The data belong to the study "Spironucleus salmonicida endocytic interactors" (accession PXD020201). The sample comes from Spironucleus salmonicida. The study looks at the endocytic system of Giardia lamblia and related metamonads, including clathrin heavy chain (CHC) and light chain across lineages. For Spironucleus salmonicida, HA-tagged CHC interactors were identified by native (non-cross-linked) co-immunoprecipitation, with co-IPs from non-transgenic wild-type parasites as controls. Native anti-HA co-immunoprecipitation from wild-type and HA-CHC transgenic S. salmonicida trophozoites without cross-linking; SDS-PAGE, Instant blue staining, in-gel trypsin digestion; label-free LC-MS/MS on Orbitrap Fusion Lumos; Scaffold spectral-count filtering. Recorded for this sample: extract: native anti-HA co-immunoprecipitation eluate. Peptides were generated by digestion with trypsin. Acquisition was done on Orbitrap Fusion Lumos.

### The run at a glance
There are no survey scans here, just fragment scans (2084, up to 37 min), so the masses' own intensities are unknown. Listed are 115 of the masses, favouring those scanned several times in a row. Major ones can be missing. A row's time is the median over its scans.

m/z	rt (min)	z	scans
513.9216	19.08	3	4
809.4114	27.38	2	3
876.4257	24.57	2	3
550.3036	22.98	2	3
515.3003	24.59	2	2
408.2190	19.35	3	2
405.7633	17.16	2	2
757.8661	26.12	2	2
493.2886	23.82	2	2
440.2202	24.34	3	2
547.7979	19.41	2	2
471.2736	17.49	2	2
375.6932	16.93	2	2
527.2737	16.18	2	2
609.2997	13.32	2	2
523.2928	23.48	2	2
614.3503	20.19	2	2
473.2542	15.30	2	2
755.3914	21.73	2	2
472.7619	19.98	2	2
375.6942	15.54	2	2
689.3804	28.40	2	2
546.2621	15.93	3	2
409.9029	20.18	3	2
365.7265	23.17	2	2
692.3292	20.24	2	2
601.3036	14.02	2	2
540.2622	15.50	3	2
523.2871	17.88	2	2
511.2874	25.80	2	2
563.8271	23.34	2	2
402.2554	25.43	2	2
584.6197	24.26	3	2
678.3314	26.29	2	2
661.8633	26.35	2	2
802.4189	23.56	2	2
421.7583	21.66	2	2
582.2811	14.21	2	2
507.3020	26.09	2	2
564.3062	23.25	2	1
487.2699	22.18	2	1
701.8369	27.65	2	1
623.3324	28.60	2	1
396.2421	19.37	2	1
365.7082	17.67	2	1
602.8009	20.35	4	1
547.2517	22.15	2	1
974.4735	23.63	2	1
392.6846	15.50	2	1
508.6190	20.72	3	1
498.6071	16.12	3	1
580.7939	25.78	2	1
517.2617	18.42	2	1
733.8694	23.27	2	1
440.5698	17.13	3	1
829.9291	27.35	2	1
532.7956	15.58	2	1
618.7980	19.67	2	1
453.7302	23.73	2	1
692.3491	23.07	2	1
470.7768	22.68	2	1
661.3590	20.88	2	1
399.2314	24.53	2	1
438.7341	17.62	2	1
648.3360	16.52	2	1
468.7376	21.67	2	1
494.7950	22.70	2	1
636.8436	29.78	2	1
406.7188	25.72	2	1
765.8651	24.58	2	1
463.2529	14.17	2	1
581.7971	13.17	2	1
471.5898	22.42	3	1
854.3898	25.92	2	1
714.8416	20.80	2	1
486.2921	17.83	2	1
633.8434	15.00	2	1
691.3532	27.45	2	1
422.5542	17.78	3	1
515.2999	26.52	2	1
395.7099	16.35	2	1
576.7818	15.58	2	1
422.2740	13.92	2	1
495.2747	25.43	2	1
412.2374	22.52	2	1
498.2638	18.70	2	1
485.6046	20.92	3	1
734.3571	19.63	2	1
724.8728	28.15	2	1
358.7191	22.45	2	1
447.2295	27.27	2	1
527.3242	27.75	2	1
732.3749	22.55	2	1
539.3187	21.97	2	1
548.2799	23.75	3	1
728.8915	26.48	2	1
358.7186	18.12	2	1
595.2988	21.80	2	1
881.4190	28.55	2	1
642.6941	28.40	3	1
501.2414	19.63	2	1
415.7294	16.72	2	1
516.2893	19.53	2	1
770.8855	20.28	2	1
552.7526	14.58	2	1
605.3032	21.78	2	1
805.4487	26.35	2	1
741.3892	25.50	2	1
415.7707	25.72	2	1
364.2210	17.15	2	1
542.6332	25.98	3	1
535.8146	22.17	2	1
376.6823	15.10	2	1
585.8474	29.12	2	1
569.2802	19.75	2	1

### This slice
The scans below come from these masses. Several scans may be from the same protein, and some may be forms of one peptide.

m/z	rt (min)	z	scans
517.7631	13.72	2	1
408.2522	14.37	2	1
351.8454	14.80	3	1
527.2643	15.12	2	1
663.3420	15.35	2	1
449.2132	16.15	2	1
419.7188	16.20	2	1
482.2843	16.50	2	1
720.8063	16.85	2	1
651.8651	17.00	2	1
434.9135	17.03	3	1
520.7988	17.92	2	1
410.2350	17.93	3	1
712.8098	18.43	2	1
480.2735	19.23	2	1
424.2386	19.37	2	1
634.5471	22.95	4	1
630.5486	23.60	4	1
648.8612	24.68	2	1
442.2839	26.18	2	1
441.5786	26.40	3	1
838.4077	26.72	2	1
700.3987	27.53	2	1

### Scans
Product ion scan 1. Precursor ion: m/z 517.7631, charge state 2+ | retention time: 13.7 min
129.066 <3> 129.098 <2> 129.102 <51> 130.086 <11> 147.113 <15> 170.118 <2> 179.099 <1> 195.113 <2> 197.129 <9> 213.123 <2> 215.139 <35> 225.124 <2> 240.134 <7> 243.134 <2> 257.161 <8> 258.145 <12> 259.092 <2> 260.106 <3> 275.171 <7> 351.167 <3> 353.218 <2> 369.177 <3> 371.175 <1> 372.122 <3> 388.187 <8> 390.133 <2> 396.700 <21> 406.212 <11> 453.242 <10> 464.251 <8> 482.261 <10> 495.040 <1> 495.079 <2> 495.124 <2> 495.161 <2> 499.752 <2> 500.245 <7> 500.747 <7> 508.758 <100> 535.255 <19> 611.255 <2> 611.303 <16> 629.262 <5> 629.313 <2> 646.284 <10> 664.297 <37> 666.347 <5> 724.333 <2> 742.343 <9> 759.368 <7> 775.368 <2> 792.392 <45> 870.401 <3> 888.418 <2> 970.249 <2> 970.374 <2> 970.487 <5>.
Annotated peaks: 147.11 is y(1) +K, 275.17 is y(2) +Q, 406.21 is y(3) +M, 535.26 is y(4) +E, 664.30 is y(5) +E, 792.39 is y(6) +K, 396.70 is y(6)++, 453.24 is y(7)++ +I, 243.13 is b(2) +EI, 629.31 is b(5) +KEE, 888.42 is b(7) +MQ, 129.10 is y(1)-H2O, 130.09 is y(1)-NH3, 257.16 is y(2)-H2O, 258.15 is y(2)-NH3, 646.28 is y(5)-H2O, 775.37 is y(6)-NH3, 388.19 is y(6)-NH3++, 225.12 is b(2)-H2O, 353.22 is b(3)-H2O, 482.26 is b(4)-H2O, 611.30 is b(5)-H2O, 742.34 is b(6)-H2O, 870.40 is b(7)-H2O, 215.14 is a(2), 508.76 is parent-H2O++, 259.09 is EE internal, 260.11 is MQ internal, 372.12 is EEM-H2O internal, 390.13 is EEM internal
Leading candidate: EIKEEMQK - high
From: Elongation factor 1-alpha (SS50377_16931, V6LHU9)

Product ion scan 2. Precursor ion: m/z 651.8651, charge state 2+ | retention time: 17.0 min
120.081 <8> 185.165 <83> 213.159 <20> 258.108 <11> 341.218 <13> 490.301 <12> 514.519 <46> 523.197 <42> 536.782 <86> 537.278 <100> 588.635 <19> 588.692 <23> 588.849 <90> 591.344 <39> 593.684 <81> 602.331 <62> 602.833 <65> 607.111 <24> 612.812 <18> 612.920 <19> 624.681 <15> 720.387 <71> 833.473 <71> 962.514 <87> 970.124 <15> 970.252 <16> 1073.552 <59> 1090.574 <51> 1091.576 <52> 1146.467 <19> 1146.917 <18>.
Annotated peaks: 490.30 is y(4), 591.34 is y(5) +T, 720.39 is y(6) +E, 833.47 is y(7) +L, 962.51 is y(8) +E, 1090.57 is y(9) +Q, 602.33 is y(10)++ +L, 213.16 is b(2) +VL, 341.22 is b(3) +Q, 1073.55 is y(9)-NH3, 536.78 is y(9)-H2O++, 537.28 is y(9)-NH3++, 185.17 is a(2), 258.11 is QE internal, 602.83 is y(10)++ 13C, 1091.58 is y(9) 13C
Leading candidate: VLQELETKNTK - high
From: Flagellar C1a complex subunit C1a-32 (SS50377_13035, V6LRJ0)

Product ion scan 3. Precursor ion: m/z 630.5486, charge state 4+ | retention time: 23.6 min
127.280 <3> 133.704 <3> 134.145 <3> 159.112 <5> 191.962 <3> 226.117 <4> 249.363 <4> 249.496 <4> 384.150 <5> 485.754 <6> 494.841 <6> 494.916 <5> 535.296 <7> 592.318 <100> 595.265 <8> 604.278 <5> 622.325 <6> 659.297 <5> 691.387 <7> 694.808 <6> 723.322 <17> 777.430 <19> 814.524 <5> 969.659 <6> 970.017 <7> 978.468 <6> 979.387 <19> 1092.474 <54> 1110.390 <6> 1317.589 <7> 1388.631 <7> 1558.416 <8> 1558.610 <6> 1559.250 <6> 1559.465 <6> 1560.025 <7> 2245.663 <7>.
Annotated peaks: 535.30 is y(4), 592.32 is y(5) +G, 691.39 is y(6) +V, 979.39 is b(8), 1092.47 is b(9) +L, 595.27 is b(10)++ +P, 1317.59 is b(11) +Q, 659.30 is b(11)++, 1388.63 is b(12) +A, 694.81 is b(12)++, 723.32 is b(13)++ +G, 159.11 is a(2), 226.12 is PQ internal, 384.15 is PGDN internal
Leading candidate: SVEMHHEELPQAGPGDNVGFNVR - fairly high
From: Elongation factor 1-alpha (SS50377_16931, V6LHU9)

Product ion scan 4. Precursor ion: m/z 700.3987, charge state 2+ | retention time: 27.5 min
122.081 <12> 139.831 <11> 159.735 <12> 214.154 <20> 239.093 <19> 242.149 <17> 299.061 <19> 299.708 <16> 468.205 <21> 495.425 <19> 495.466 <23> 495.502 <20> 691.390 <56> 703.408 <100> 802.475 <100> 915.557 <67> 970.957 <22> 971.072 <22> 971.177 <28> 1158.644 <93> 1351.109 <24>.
Annotated peaks: 703.41 is y(6), 802.48 is y(7) +V, 915.56 is y(8) +I, 1158.64 is y(10) +NE, 242.15 is b(2) +QI, 468.21 is b(4)-NH3, 214.15 is a(2), 691.39 is parent-H2O++
Leading candidate: QINEIVSIQSIR - fairly high
From: Flagellar C1a complex subunit C1a-32 (SS50377_13035, V6LRJ0)

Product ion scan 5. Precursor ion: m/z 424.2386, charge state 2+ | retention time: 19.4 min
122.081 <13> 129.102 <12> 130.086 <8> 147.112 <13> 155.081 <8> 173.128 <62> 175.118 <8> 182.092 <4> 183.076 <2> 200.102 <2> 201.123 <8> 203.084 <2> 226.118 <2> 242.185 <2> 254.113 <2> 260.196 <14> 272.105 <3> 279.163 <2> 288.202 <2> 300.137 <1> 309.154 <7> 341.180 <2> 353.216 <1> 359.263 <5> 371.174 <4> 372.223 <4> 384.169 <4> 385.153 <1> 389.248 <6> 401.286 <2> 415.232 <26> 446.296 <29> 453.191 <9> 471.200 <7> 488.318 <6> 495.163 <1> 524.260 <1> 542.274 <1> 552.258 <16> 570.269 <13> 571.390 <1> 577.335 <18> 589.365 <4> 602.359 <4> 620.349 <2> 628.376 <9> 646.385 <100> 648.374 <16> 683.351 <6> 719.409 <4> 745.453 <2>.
Annotated peaks: 147.11 is y(1) +K, 260.20 is y(2) +I, 359.26 is y(3) +V, 446.30 is y(4) +S, 577.34 is y(5) +M, 648.37 is y(6) +A, 719.41 is y(7) +A, 200.10 is b(2) +QA, 129.10 is y(1)-H2O, 130.09 is y(1)-NH3, 242.19 is y(2)-H2O, 182.09 is b(2)-H2O, 183.08 is b(2)-NH3, 254.11 is b(3)-NH3, 384.17 is b(4)-H2O, 385.15 is b(4)-NH3, 471.20 is b(5)-H2O, 570.27 is b(6)-H2O, 683.35 is b(7)-H2O, 415.23 is parent-H2O++
Leading candidate: QAAMSVIK - high
From: 40S ribosomal protein S3 (SS50377_19169, V6LAG7)
Further peaks fit a co-eluting peptide: TVGTVTLR/2 at m/z 423.76, with 175.12 is y(1), 201.12 is b(2), 288.20 is y(2), 389.25 is y(3), 488.32 is y(4), 589.37 is y(5), 646.39 is y(6), 745.45 is y(7)

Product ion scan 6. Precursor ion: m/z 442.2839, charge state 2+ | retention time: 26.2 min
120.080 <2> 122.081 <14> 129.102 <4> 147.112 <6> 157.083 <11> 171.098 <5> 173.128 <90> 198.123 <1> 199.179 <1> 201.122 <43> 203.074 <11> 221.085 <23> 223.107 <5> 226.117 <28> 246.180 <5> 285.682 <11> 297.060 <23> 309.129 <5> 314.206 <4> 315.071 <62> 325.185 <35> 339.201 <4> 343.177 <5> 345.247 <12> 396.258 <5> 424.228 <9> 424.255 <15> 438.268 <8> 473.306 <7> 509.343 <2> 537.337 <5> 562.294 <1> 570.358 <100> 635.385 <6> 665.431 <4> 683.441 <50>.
Annotated peaks: 147.11 is y(1) +K, 246.18 is y(2) +V, 345.25 is y(3) +V, 473.31 is y(4) +Q, 570.36 is y(5) +P, 285.68 is y(5)++, 683.44 is y(6) +L, 201.12 is b(2) +SL, 314.21 is b(3) +L, 129.10 is y(1)-H2O, 173.13 is a(2), 198.12 is PQ-CO internal, 226.12 is PQ internal, 325.19 is PQV internal, 339.20 is LPQ internal, 424.26 is PQVV internal, 438.27 is LPQV internal
Leading candidate: SLLPQVVK - high
From: Intraflagellar transport protein 52 (SS50377_12309, V6M2X2)

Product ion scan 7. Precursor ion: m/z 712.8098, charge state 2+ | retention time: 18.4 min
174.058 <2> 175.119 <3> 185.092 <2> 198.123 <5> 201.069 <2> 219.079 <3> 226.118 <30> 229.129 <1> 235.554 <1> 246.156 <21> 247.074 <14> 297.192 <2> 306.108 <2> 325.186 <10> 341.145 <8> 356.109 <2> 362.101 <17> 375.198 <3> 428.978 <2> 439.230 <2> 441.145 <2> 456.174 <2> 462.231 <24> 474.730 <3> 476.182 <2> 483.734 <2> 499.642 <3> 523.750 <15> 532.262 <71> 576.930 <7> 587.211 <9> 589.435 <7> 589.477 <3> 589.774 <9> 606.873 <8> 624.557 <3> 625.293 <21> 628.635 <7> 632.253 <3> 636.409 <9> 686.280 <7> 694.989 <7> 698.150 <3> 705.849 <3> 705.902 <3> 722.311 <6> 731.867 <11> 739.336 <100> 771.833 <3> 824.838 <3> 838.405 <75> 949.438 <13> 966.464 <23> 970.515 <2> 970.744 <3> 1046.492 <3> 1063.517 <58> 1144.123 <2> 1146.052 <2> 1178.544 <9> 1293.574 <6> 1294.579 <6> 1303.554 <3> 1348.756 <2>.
Annotated peaks: 175.12 is y(1) +R, 246.16 is y(2) +A, 375.20 is y(3) +E, 462.23 is y(4) +S, 625.29 is y(5) +Y, 739.34 is y(6) +N, 838.41 is y(7) +V, 966.46 is y(8) +Q, 483.73 is y(8)++, 1063.52 is y(9) +P, 532.26 is y(9)++, 1178.54 is y(10) +D, 589.77 is y(10)++, 1293.57 is y(11) +D, 247.07 is b(2) +MD, 362.10 is b(3) +D, 587.21 is b(5) +PQ, 686.28 is b(6) +V, 229.13 is y(2)-NH3, 722.31 is y(6)-NH3, 949.44 is y(8)-NH3, 474.73 is y(8)-H2O++, 1046.49 is y(9)-NH3, 523.75 is y(9)-NH3++, 441.15 is b(4)-H2O, 219.08 is a(2), 198.12 is PQ-CO internal, 226.12 is PQ internal, 325.19 is PQV internal, 341.15 is DPQ internal, 439.23 is PQVN internal, 456.17 is DDPQ internal, 1294.58 is y(11) 13C
Leading candidate: MDDPQVNYSEAR - high
From: Elongation factor 1-alpha (SS50377_16931, V6LHU9)

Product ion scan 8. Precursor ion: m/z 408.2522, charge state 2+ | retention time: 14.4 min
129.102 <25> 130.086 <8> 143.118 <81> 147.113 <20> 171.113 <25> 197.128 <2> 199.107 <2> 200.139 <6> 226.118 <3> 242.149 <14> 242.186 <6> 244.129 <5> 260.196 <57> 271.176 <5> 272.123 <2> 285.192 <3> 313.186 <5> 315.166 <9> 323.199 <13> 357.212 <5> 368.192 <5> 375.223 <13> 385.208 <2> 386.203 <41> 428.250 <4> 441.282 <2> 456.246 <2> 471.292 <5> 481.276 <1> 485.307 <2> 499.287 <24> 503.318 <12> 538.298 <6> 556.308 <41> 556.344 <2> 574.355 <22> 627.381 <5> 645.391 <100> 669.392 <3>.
Annotated peaks: 147.11 is y(1) +K, 260.20 is y(2) +I, 375.22 is y(3) +D, 503.32 is y(4) +K, 574.36 is y(5) +A, 645.39 is y(6) +A, 323.20 is y(6)++, 171.11 is b(2) +GI, 242.15 is b(3) +A, 313.19 is b(4) +A, 441.28 is b(5) +K, 556.31 is b(6) +D, 669.39 is b(7) +I, 129.10 is y(1)-H2O, 130.09 is y(1)-NH3, 242.19 is y(2)-H2O, 357.21 is y(3)-H2O, 485.31 is y(4)-H2O, 556.34 is y(5)-H2O, 627.38 is y(6)-H2O, 538.30 is b(6)-H2O, 143.12 is a(2), 285.19 is a(4), 200.14 is AK internal, 244.13 is KD internal, 271.18 is AAK internal, 315.17 is AKD internal, 386.20 is AAKD internal, 428.25 is AKDI internal
Leading candidate: GIAAKDIK - high
From: Elongation factor 1-alpha (SS50377_16931, V6LHU9)

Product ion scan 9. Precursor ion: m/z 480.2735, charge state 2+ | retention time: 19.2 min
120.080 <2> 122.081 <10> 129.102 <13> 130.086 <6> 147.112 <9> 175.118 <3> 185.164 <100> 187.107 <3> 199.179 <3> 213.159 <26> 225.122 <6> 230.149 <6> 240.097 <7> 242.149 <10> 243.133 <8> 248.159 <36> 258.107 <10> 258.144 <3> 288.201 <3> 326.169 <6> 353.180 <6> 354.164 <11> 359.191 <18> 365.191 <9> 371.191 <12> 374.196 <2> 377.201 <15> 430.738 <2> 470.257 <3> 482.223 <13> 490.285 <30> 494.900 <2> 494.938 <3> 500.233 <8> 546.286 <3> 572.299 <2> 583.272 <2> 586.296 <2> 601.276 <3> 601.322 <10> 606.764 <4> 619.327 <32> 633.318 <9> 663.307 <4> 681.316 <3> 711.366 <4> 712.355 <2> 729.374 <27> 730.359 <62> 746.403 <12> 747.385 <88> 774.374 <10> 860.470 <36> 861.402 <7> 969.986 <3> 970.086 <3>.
Compared with scan 2, the neutral mass is about 343.18 Da lighter. Shared peaks include that scan's b(2). Moved by the same mass: scan 2's y(4) to 147.11 (y(1) here), y(5) to 248.16 (y(2) here), y(6) to 377.20 (y(3) here), y(7) to 490.29 (y(4) here), y(8) to 619.33 (y(5) here).
Annotated peaks: 147.11 is y(1) +K, 248.16 is y(2) +T, 377.20 is y(3) +E, 490.29 is y(4) +L, 619.33 is y(5) +E, 747.39 is y(6) +Q, 374.20 is y(6)++, 860.47 is y(7) +L, 430.74 is y(7)++, 213.16 is b(2) +VL, 470.26 is b(4) +QE, 129.10 is y(1)-H2O, 130.09 is y(1)-NH3, 230.15 is y(2)-H2O, 359.19 is y(3)-H2O, 601.32 is y(5)-H2O, 729.37 is y(6)-H2O, 730.36 is y(6)-NH3, 365.19 is y(6)-H2O++, 185.16 is a(2), 225.12 is EL-H2O internal, 240.10 is QE-H2O internal, 242.15 is LQ internal, 243.13 is EL internal, 258.11 is QE internal, 353.18 is LQE-H2O internal, 371.19 is LQE internal, 500.23 is QELE internal
Leading candidate: VLQELETK - high
From: Flagellar C1a complex subunit C1a-32 (SS50377_13035, V6LRJ0)

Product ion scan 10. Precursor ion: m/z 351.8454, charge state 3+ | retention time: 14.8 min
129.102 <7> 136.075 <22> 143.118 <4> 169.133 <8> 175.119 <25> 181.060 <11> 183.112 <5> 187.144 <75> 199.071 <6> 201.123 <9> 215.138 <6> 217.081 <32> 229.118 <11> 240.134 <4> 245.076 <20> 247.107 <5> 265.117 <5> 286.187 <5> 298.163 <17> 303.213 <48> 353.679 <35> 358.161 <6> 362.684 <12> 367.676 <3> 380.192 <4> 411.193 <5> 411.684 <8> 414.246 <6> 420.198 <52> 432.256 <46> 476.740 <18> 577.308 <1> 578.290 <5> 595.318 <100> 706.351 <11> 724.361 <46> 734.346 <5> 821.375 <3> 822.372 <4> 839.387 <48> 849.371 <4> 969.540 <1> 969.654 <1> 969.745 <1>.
Annotated peaks: 175.12 is y(1) +R, 303.21 is y(2) +K, 432.26 is y(3) +E, 595.32 is y(4) +Y, 298.16 is y(4)++, 724.36 is y(5) +E, 362.68 is y(5)++, 839.39 is y(6) +D, 420.20 is y(6)++, 476.74 is y(7)++ +L, 215.14 is b(2) +TL, 286.19 is y(2)-NH3, 414.25 is y(3)-H2O, 577.31 is y(4)-H2O, 578.29 is y(4)-NH3, 706.35 is y(5)-H2O, 353.68 is y(5)-H2O++, 821.38 is y(6)-H2O, 411.19 is y(6)-H2O++, 411.68 is y(6)-NH3++, 187.14 is a(2), 201.12 is LD-CO internal, 217.08 is DE-CO internal, 229.12 is LD internal, 245.08 is DE internal, 358.16 is LDE internal, 136.08 is imm(Y)
Leading candidate: TLDEYEKR - high
From: Elongation factor 1-alpha (SS50377_16931, V6LHU9)

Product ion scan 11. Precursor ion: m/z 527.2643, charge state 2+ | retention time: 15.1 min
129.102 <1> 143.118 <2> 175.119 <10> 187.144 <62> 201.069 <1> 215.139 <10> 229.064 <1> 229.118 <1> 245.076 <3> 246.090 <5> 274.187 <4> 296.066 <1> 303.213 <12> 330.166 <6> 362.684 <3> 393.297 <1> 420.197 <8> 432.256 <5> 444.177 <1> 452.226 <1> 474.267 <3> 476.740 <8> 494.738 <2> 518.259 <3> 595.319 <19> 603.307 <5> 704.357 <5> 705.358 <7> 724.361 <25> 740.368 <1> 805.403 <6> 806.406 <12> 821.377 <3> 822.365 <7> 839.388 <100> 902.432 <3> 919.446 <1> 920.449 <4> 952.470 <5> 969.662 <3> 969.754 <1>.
The same neutral mass as scan 10, in a different charge state and at about the same time. Shared peaks include scan 10's y(2), y(3), y(4), y(5), y(5)++, y(6), y(6)++ and y(7)++.
Annotated peaks: 175.12 is y(1) +R, 303.21 is y(2) +K, 432.26 is y(3) +E, 595.32 is y(4) +Y, 724.36 is y(5) +E, 362.68 is y(5)++, 839.39 is y(6) +D, 420.20 is y(6)++, 952.47 is y(7) +L, 476.74 is y(7)++, 215.14 is b(2) +TL, 330.17 is b(3) +D, 821.38 is y(6)-H2O, 822.37 is y(6)-NH3, 187.14 is a(2), 518.26 is parent-H2O++, 229.12 is LD internal, 245.08 is DE internal
Leading candidate: TLDEYEKR - high
From: Elongation factor 1-alpha (SS50377_16931, V6LHU9)
Further peaks fit a co-eluting peptide: MNTTEAEVR/2 at m/z 525.75, with 246.09 is b(2), 274.19 is y(2), 474.27 is y(4), 603.31 is y(5), 704.36 is y(6), 805.40 is y(7), 919.45 is y(8)

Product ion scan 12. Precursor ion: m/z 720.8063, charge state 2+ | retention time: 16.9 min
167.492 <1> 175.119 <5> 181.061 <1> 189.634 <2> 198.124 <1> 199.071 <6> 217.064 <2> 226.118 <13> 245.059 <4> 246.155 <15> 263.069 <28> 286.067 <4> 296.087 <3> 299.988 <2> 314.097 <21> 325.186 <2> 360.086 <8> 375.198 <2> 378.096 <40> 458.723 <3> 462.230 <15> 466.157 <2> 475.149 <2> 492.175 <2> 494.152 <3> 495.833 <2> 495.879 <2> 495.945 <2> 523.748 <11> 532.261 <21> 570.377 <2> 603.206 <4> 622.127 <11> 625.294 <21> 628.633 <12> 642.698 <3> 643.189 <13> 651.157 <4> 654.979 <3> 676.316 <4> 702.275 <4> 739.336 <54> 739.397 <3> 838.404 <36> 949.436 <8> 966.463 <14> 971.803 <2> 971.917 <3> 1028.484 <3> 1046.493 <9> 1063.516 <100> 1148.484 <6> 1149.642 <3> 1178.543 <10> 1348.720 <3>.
Relative to scan 7, the neutral mass is about 15.99 Da heavier. The peaks in common include that scan's y(4), y(5), y(6), y(7), y(8), y(9), y(9)++ and y(10). Shifted by that mass: scan 7's b(2) to 263.07, b(3) to 378.10, b(5) to 603.21, b(6) to 702.28.
Annotated peaks: 175.12 is y(1) +R, 246.16 is y(2) +A, 375.20 is y(3) +E, 462.23 is y(4) +S, 625.29 is y(5) +Y, 739.34 is y(6) +N, 838.40 is y(7) +V, 966.46 is y(8) +Q, 1063.52 is y(9) +P, 532.26 is y(9)++, 1178.54 is y(10) +D, 263.07 is b(2) +M[Oxidation]D, 378.10 is b(3) +D, 475.15 is b(4) +P, 603.21 is b(5) +Q, 702.28 is b(6) +V, 949.44 is y(8)-NH3, 1046.49 is y(9)-NH3, 523.75 is y(9)-NH3++, 199.07 is b(2)-CH4SO, 245.06 is b(2)-H2O, 314.10 is b(3)-CH4SO, 360.09 is b(3)-H2O, 198.12 is PQ-CO internal, 226.12 is PQ internal, 325.19 is PQV internal
Leading candidate: M[Oxidation]DDPQVNYSEAR - high
From: Elongation factor 1-alpha (SS50377_16931, V6LHU9)

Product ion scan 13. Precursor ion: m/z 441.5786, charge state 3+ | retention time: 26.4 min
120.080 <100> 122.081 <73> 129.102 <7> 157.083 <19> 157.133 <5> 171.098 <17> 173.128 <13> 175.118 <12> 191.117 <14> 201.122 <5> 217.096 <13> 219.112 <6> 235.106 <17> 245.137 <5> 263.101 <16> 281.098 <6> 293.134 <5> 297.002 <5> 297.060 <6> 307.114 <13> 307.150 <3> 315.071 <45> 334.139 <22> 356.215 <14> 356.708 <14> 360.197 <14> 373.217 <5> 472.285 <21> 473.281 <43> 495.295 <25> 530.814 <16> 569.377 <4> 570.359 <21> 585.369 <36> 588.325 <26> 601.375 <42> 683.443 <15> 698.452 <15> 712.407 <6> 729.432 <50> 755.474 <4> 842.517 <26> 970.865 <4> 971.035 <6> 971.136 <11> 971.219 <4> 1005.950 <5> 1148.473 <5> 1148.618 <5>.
Annotated peaks: 175.12 is y(1) +R, 360.20 is y(3) +NA, 473.28 is y(4) +L, 601.38 is y(5) +K, 729.43 is y(6) +Q, 842.52 is y(7) +L, 495.30 is y(8)++ +F, 530.81 is y(9)++ +A, 588.33 is y(10)++ +D, 263.10 is b(2) +FD, 334.14 is b(3) +A, 712.41 is y(6)-NH3, 356.71 is y(6)-NH3++, 235.11 is a(2), 191.12 is AF-CO internal, 219.11 is AF internal, 120.08 is imm(F)
Leading candidate: FDAFLQKLNAR - high
From: Elongation factor 1-alpha (SS50377_16931, V6LHU9)

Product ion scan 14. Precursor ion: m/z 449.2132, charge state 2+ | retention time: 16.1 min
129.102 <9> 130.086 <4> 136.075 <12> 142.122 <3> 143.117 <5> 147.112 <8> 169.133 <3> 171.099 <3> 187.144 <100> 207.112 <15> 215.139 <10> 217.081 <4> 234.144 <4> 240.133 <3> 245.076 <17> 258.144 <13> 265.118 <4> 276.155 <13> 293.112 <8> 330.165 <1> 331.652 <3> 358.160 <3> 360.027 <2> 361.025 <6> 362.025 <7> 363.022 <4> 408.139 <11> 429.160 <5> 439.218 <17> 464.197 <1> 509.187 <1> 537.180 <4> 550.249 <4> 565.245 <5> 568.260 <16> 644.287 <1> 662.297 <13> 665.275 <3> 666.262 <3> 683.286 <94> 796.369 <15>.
Compared with scan 11, this peptide measures about 156.10 Da lighter. Recurring here: that scan's b(2) and b(3). Moved by the same mass: scan 11's y(2) to 147.11 (y(1) here), y(3) to 276.16 (y(2) here), y(4) to 439.22 (y(3) here), y(5) to 568.26 (y(4) here), y(6) to 683.29 (y(5) here).
Annotated peaks: 147.11 is y(1) +K, 276.16 is y(2) +E, 439.22 is y(3) +Y, 568.26 is y(4) +E, 683.29 is y(5) +D, 796.37 is y(6) +L, 215.14 is b(2) +TL, 330.17 is b(3) +D, 129.10 is y(1)-H2O, 130.09 is y(1)-NH3, 258.14 is y(2)-H2O, 550.25 is y(4)-H2O, 665.28 is y(5)-H2O, 666.26 is y(5)-NH3, 187.14 is a(2), 217.08 is DE-CO internal, 245.08 is DE internal, 265.12 is EY-CO internal, 293.11 is EY internal, 358.16 is LDE internal, 408.14 is DEY internal, 537.18 is DEYE internal, 136.08 is imm(Y)
Leading candidate: TLDEYEK - high
From: Elongation factor 1-alpha (SS50377_16931, V6LHU9)

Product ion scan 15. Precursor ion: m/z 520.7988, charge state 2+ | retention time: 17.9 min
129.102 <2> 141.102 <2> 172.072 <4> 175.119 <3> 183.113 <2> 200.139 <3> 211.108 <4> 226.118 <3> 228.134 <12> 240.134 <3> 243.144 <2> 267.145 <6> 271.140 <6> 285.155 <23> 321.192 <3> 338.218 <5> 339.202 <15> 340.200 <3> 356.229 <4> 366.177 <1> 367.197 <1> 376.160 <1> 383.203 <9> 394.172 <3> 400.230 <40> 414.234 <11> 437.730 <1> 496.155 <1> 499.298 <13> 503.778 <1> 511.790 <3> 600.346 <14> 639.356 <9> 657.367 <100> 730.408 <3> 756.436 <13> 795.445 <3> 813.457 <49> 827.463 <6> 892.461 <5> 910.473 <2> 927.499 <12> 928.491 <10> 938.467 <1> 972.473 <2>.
Annotated peaks: 175.12 is y(1) +R, 400.23 is y(4) +PAG, 499.30 is y(5) +V, 600.35 is y(6) +T, 657.37 is y(7) +G, 756.44 is y(8) +V, 813.46 is y(9) +G, 927.50 is y(10) +N, 228.13 is b(2) +IN, 285.16 is b(3) +G, 383.20 is y(4)-NH3, 639.36 is y(7)-H2O, 795.45 is y(9)-H2O, 910.47 is y(10)-NH3, 211.11 is b(2)-NH3, 267.15 is b(3)-H2O, 367.20 is b(4)-NH3, 200.14 is a(2), 511.79 is parent-H2O++, 172.07 is NG internal, 226.12 is PAG internal, 271.14 is NGV internal
Leading candidate: INGVGTVPAGR - high
From: Elongation factor 1-alpha (SS50377_16931, V6LHU9)

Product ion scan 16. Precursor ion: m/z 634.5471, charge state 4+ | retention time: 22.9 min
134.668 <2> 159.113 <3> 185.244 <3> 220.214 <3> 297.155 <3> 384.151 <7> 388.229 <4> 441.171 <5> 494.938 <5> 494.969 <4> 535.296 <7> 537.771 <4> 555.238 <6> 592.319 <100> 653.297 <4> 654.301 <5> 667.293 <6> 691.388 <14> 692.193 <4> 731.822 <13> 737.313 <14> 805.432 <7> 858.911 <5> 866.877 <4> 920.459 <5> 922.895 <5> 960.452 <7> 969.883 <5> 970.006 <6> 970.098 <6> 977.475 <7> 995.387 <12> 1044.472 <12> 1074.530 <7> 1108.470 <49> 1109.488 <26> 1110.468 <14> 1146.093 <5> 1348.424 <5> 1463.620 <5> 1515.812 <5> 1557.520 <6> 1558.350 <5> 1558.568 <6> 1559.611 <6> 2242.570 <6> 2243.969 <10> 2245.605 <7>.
Compared with scan 3, this peptide measures about 15.99 Da heavier. The peaks in common include that scan's y(4), y(5) and y(6). Shifted by that mass, divided by the ion's charge: that scan's b(8) to 995.39, b(9) to 1108.47, b(11)++ to 667.29.
Annotated peaks: 388.23 is y(3) +NVR, 535.30 is y(4) +F, 592.32 is y(5) +G, 691.39 is y(6) +V, 805.43 is y(7) +N, 920.46 is y(8) +D, 977.48 is y(9) +G, 1074.53 is y(10) +P, 537.77 is y(10)++, 995.39 is b(8), 1108.47 is b(9) +L, 667.29 is b(11)++ +PQ, 922.90 is b(17)++, 960.45 is y(9)-NH3, 1044.47 is b(9)-CH4SO, 2243.97 is b(21)-H2O, 159.11 is a(2), 297.16 is PQA internal, 384.15 is PGDN internal
Leading candidate: SVEM[Oxidation]HHEELPQAGPGDNVGFNVR - high
From: Elongation factor 1-alpha (SS50377_16931, V6LHU9)

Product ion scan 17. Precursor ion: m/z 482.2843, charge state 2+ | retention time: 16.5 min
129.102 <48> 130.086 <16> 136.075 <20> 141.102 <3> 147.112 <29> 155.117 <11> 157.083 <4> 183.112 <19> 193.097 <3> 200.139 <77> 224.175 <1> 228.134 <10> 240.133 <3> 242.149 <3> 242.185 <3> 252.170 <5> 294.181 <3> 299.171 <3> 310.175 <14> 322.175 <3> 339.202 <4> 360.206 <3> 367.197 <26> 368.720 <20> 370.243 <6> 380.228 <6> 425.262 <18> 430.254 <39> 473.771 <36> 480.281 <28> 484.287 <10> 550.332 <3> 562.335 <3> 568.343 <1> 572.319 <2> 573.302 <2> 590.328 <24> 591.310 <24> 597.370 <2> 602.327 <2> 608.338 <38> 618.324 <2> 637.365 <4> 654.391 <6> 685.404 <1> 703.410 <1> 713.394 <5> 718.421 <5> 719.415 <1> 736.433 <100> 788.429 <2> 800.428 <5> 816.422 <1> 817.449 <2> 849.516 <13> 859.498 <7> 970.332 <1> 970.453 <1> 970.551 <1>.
Annotated peaks: 147.11 is y(1) +K, 310.18 is y(2) +Y, 367.20 is y(3) +G, 480.28 is y(4) +I, 608.34 is y(5) +Q, 736.43 is y(6) +K, 368.72 is y(6)++, 849.52 is y(7) +L, 425.26 is y(7)++, 228.13 is b(2) +NL, 484.29 is b(4) +KQ, 597.37 is b(5) +I, 654.39 is b(6) +G, 817.45 is b(7) +Y, 129.10 is y(1)-H2O, 130.09 is y(1)-NH3, 591.31 is y(5)-NH3, 360.21 is y(6)-NH3++, 339.20 is b(3)-NH3, 637.37 is b(6)-NH3, 800.43 is b(7)-NH3, 200.14 is a(2), 473.77 is parent-NH3++, 242.15 is QI internal, 242.19 is LK internal, 299.17 is QIG internal, 370.24 is LKQ internal, 136.08 is imm(Y)
Leading candidate: NLKQIGYK - high
From: Elongation factor 1-alpha (SS50377_16931, V6LHU9)

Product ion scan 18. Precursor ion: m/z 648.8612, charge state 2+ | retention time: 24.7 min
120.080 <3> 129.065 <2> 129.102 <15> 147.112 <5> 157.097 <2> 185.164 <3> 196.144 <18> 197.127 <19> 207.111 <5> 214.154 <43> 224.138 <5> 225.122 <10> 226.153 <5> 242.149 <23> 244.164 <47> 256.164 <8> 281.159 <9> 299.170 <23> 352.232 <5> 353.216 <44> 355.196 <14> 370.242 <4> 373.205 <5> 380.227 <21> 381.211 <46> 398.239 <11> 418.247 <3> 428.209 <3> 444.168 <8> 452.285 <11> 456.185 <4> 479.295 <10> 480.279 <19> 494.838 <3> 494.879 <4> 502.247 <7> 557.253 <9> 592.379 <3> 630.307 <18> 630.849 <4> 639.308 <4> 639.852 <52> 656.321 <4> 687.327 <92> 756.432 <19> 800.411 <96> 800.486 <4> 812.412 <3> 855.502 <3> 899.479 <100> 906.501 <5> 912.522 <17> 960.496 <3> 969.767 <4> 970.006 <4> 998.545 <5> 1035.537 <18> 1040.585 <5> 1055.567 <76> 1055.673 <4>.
Annotated peaks: 147.11 is y(1) +K, 244.16 is y(2) +P, 373.21 is y(3) +E, 502.25 is y(4) +E, 630.31 is y(6) +GA, 687.33 is y(7) +G, 800.41 is y(8) +L, 899.48 is y(9) +V, 998.55 is y(10) +V, 1055.57 is y(11) +G, 242.15 is b(2) +QL, 299.17 is b(3) +G, 398.24 is b(4) +V, 129.10 is y(1)-H2O, 226.15 is y(2)-H2O, 355.20 is y(3)-H2O, 224.14 is b(2)-H2O, 225.12 is b(2)-NH3, 281.16 is b(3)-H2O, 380.23 is b(4)-H2O, 381.21 is b(4)-NH3, 479.30 is b(5)-H2O, 480.28 is b(5)-NH3, 592.38 is b(6)-H2O, 906.50 is b(10)-H2O, 1035.54 is b(11)-H2O, 214.15 is a(2), 370.24 is a(4), 639.85 is parent-H2O++, 129.07 is GA internal, 157.10 is GV internal, 256.16 is GVV internal
Leading candidate: QLGVVLGGAEEPK - high
From: Flagellar C1a complex subunit C1a-32 (SS50377_13035, V6LRJ0)

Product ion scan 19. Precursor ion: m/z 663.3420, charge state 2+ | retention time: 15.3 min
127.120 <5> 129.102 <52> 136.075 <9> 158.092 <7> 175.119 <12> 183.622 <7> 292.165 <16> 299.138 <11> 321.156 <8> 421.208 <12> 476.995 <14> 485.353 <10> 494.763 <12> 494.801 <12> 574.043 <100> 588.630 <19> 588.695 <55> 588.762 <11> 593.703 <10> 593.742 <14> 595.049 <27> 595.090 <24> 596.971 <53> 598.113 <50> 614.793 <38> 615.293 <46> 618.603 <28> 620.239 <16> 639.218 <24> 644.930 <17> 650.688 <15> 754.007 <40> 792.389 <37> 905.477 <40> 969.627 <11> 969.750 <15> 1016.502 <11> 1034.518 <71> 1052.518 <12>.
Annotated peaks: 792.39 is y(6), 905.48 is y(7) +I, 1034.52 is y(8) +E, 292.17 is b(2) +YK, 421.21 is b(3) +E, 129.10 is y(1)-H2O, 1016.50 is y(8)-H2O, 136.08 is imm(Y)
Leading candidate: YKEIKEEMQK - medium
From: Elongation factor 1-alpha (SS50377_16931, V6LHU9), if the peptide is right

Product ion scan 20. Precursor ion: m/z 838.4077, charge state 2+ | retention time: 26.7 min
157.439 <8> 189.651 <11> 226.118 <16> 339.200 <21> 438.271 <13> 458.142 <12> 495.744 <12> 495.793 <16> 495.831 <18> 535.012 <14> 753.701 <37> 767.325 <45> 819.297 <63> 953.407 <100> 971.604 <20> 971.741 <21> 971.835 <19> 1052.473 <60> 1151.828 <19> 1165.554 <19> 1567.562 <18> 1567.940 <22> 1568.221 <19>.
Annotated peaks: 767.33 is y(6), 953.41 is y(7) +W, 1052.47 is y(8) +V, 1165.55 is y(9) +I, 339.20 is PQI internal, 438.27 is PQIV internal
Leading candidate: VGEPQIVWGENYER - fairly high
From: 40S ribosomal protein S3 (SS50377_19169, V6LAG7)

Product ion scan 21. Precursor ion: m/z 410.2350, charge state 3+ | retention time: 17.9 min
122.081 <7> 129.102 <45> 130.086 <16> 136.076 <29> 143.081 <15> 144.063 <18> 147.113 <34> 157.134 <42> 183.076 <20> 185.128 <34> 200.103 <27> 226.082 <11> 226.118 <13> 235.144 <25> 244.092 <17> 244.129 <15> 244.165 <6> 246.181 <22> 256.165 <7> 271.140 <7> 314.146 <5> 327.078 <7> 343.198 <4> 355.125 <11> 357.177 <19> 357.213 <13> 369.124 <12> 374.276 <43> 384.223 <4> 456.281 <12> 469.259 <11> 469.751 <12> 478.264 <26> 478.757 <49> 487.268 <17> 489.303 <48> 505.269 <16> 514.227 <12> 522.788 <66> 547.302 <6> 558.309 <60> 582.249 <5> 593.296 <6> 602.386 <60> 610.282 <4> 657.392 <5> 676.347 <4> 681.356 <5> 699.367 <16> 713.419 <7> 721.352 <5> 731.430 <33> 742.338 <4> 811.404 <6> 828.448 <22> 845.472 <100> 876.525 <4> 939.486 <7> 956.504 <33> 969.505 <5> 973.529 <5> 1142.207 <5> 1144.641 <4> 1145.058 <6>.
Annotated peaks: 147.11 is y(1) +K, 246.18 is y(2) +V, 374.28 is y(3) +K, 489.30 is y(4) +D, 602.39 is y(5) +L, 731.43 is y(6) +E, 845.47 is y(7) +N, 973.53 is y(8) +Q, 487.27 is y(8)++, 522.79 is y(9)++ +A, 558.31 is y(10)++ +A, 185.13 is b(2) +IA, 256.17 is b(3) +A, 384.22 is b(4) +Q, 129.10 is y(1)-H2O, 130.09 is y(1)-NH3, 713.42 is y(6)-H2O, 357.21 is y(6)-H2O++, 828.45 is y(7)-NH3, 956.50 is y(8)-NH3, 478.26 is y(8)-H2O++, 478.76 is y(8)-NH3++, 610.28 is b(6)-NH3, 157.13 is a(2), 143.08 is AA internal, 200.10 is AQ internal, 226.08 is NE-H2O internal, 244.09 is NE internal, 244.13 is DK internal, 271.14 is AAQ internal, 314.15 is AQN internal, 343.20 is DKV internal, 357.18 is NEL internal, 456.28 is LDKV internal
Leading candidate: IAAQNELDKVK - high
From: Flagellar C1a complex subunit C1a-32 (SS50377_13035, V6LRJ0)

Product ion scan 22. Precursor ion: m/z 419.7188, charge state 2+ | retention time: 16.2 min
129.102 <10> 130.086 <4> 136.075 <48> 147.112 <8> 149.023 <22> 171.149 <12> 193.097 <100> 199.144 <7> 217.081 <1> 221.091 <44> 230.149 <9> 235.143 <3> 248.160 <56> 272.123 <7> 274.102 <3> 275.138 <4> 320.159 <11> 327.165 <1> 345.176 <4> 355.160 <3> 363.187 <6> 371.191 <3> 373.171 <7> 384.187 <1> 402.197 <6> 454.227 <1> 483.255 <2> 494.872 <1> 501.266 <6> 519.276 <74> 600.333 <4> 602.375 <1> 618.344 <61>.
Annotated peaks: 147.11 is y(1) +K, 248.16 is y(2) +T, 363.19 is y(3) +D, 519.28 is y(5) +VG, 618.34 is y(6) +V, 221.09 is b(2) +GY, 320.16 is b(3) +V, 129.10 is y(1)-H2O, 130.09 is y(1)-NH3, 230.15 is y(2)-H2O, 345.18 is y(3)-H2O, 402.20 is y(4)-H2O, 501.27 is y(5)-H2O, 600.33 is y(6)-H2O, 193.10 is a(2), 171.15 is VV-CO internal, 199.14 is VV internal, 217.08 is DT internal, 272.12 is VGD internal, 274.10 is GDT internal, 371.19 is VVGD internal, 373.17 is VGDT internal, 136.08 is imm(Y)
Leading candidate: GYVVGDTK - high
From: Elongation factor 1-alpha (SS50377_16931, V6LHU9)

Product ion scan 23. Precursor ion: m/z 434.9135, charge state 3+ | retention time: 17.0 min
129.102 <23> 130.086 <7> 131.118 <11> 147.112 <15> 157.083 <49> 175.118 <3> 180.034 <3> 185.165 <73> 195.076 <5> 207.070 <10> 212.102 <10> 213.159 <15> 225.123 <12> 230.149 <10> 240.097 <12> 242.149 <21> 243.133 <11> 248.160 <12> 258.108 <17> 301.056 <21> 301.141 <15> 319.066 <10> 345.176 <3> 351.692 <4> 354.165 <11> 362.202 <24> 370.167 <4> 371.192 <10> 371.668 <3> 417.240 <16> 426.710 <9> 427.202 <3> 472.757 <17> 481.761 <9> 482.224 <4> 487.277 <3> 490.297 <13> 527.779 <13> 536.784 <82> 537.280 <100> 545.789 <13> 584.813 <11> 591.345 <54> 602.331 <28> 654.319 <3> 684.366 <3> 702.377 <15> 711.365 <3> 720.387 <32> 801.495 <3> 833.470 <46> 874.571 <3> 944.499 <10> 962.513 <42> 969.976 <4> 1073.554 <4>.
The same neutral mass as scan 2, at another charge and at about the same time. The peaks in common include that scan's b(2), y(4), y(5), y(6), y(7), y(8) and y(10)++.
Annotated peaks: 147.11 is y(1) +K, 248.16 is y(2) +T, 362.20 is y(3) +N, 490.30 is y(4) +K, 591.35 is y(5) +T, 720.39 is y(6) +E, 833.47 is y(7) +L, 417.24 is y(7)++, 962.51 is y(8) +E, 481.76 is y(8)++, 545.79 is y(9)++ +Q, 602.33 is y(10)++ +L, 213.16 is b(2) +VL, 129.10 is y(1)-H2O, 130.09 is y(1)-NH3, 230.15 is y(2)-H2O, 345.18 is y(3)-NH3, 702.38 is y(6)-H2O, 351.69 is y(6)-H2O++, 944.50 is y(8)-H2O, 472.76 is y(8)-H2O++, 1073.55 is y(9)-NH3, 536.78 is y(9)-H2O++, 537.28 is y(9)-NH3++, 185.17 is a(2), 225.12 is EL-H2O internal, 240.10 is QE-H2O internal, 242.15 is LQ internal, 243.13 is EL internal, 258.11 is QE internal, 371.19 is LQE internal
Leading candidate: VLQELETKNTK - high
From: Flagellar C1a complex subunit C1a-32 (SS50377_13035, V6LRJ0)

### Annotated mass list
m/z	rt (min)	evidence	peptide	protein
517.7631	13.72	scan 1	EIKEEMQK	Elongation factor 1-alpha (V6LHU9)
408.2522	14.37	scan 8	GIAAKDIK	Elongation factor 1-alpha (V6LHU9)
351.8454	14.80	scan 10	TLDEYEKR	Elongation factor 1-alpha (V6LHU9)
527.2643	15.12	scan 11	TLDEYEKR	Elongation factor 1-alpha (V6LHU9)
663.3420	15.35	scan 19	YKEIKEEMQK (uncertain)	Elongation factor 1-alpha (V6LHU9), if the peptide is right
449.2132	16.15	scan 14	TLDEYEK	Elongation factor 1-alpha (V6LHU9)
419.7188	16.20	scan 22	GYVVGDTK	Elongation factor 1-alpha (V6LHU9)
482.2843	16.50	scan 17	NLKQIGYK	Elongation factor 1-alpha (V6LHU9)
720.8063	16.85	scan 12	M[Oxidation]DDPQVNYSEAR	Elongation factor 1-alpha (V6LHU9)
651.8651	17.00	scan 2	VLQELETKNTK	Flagellar C1a complex subunit C1a-32 (V6LRJ0)
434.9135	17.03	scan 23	VLQELETKNTK	Flagellar C1a complex subunit C1a-32 (V6LRJ0)
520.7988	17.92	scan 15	INGVGTVPAGR	Elongation factor 1-alpha (V6LHU9)
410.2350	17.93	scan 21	IAAQNELDKVK	Flagellar C1a complex subunit C1a-32 (V6LRJ0)
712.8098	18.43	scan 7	MDDPQVNYSEAR	Elongation factor 1-alpha (V6LHU9)
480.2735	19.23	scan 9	VLQELETK	Flagellar C1a complex subunit C1a-32 (V6LRJ0)
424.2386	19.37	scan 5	QAAMSVIK	40S ribosomal protein S3 (V6LAG7)
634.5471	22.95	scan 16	SVEM[Oxidation]HHEELPQAGPGDNVGFNVR	Elongation factor 1-alpha (V6LHU9)
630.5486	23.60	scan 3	SVEMHHEELPQAGPGDNVGFNVR	Elongation factor 1-alpha (V6LHU9)
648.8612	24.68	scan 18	QLGVVLGGAEEPK	Flagellar C1a complex subunit C1a-32 (V6LRJ0)
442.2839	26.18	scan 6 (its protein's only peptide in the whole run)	SLLPQVVK	Intraflagellar transport protein 52 (V6M2X2) (rests on one peptide)
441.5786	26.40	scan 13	FDAFLQKLNAR	Elongation factor 1-alpha (V6LHU9)
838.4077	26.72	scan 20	VGEPQIVWGENYER	40S ribosomal protein S3 (V6LAG7)
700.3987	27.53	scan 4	QINEIVSIQSIR	Flagellar C1a complex subunit C1a-32 (V6LRJ0)

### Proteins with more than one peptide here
- Scans 1, 3, 7, 8, 10, 11, 12, 13, 14, 15, 16, 17 and 22: 10 peptides of Elongation factor 1-alpha (SS50377_16931, V6LHU9). These scans cover residues 38-45, 155-166, 169-184, 245-255, 280-310, 312-319 and 361-371 of its 438 residues. Scan 19 may belong here too.
- Scans 2, 4, 9, 18, 21 and 23: 5 peptides of Flagellar C1a complex subunit C1a-32 (SS50377_13035, V6LRJ0). These scans cover residues 151-175, 266-276 and 279-289 of its 291 residues.
- Scans 5 and 20: 2 peptides of 40S ribosomal protein S3 (SS50377_19169, V6LAG7). These scans cover residues 51-64 and 116-123 of its 209 residues.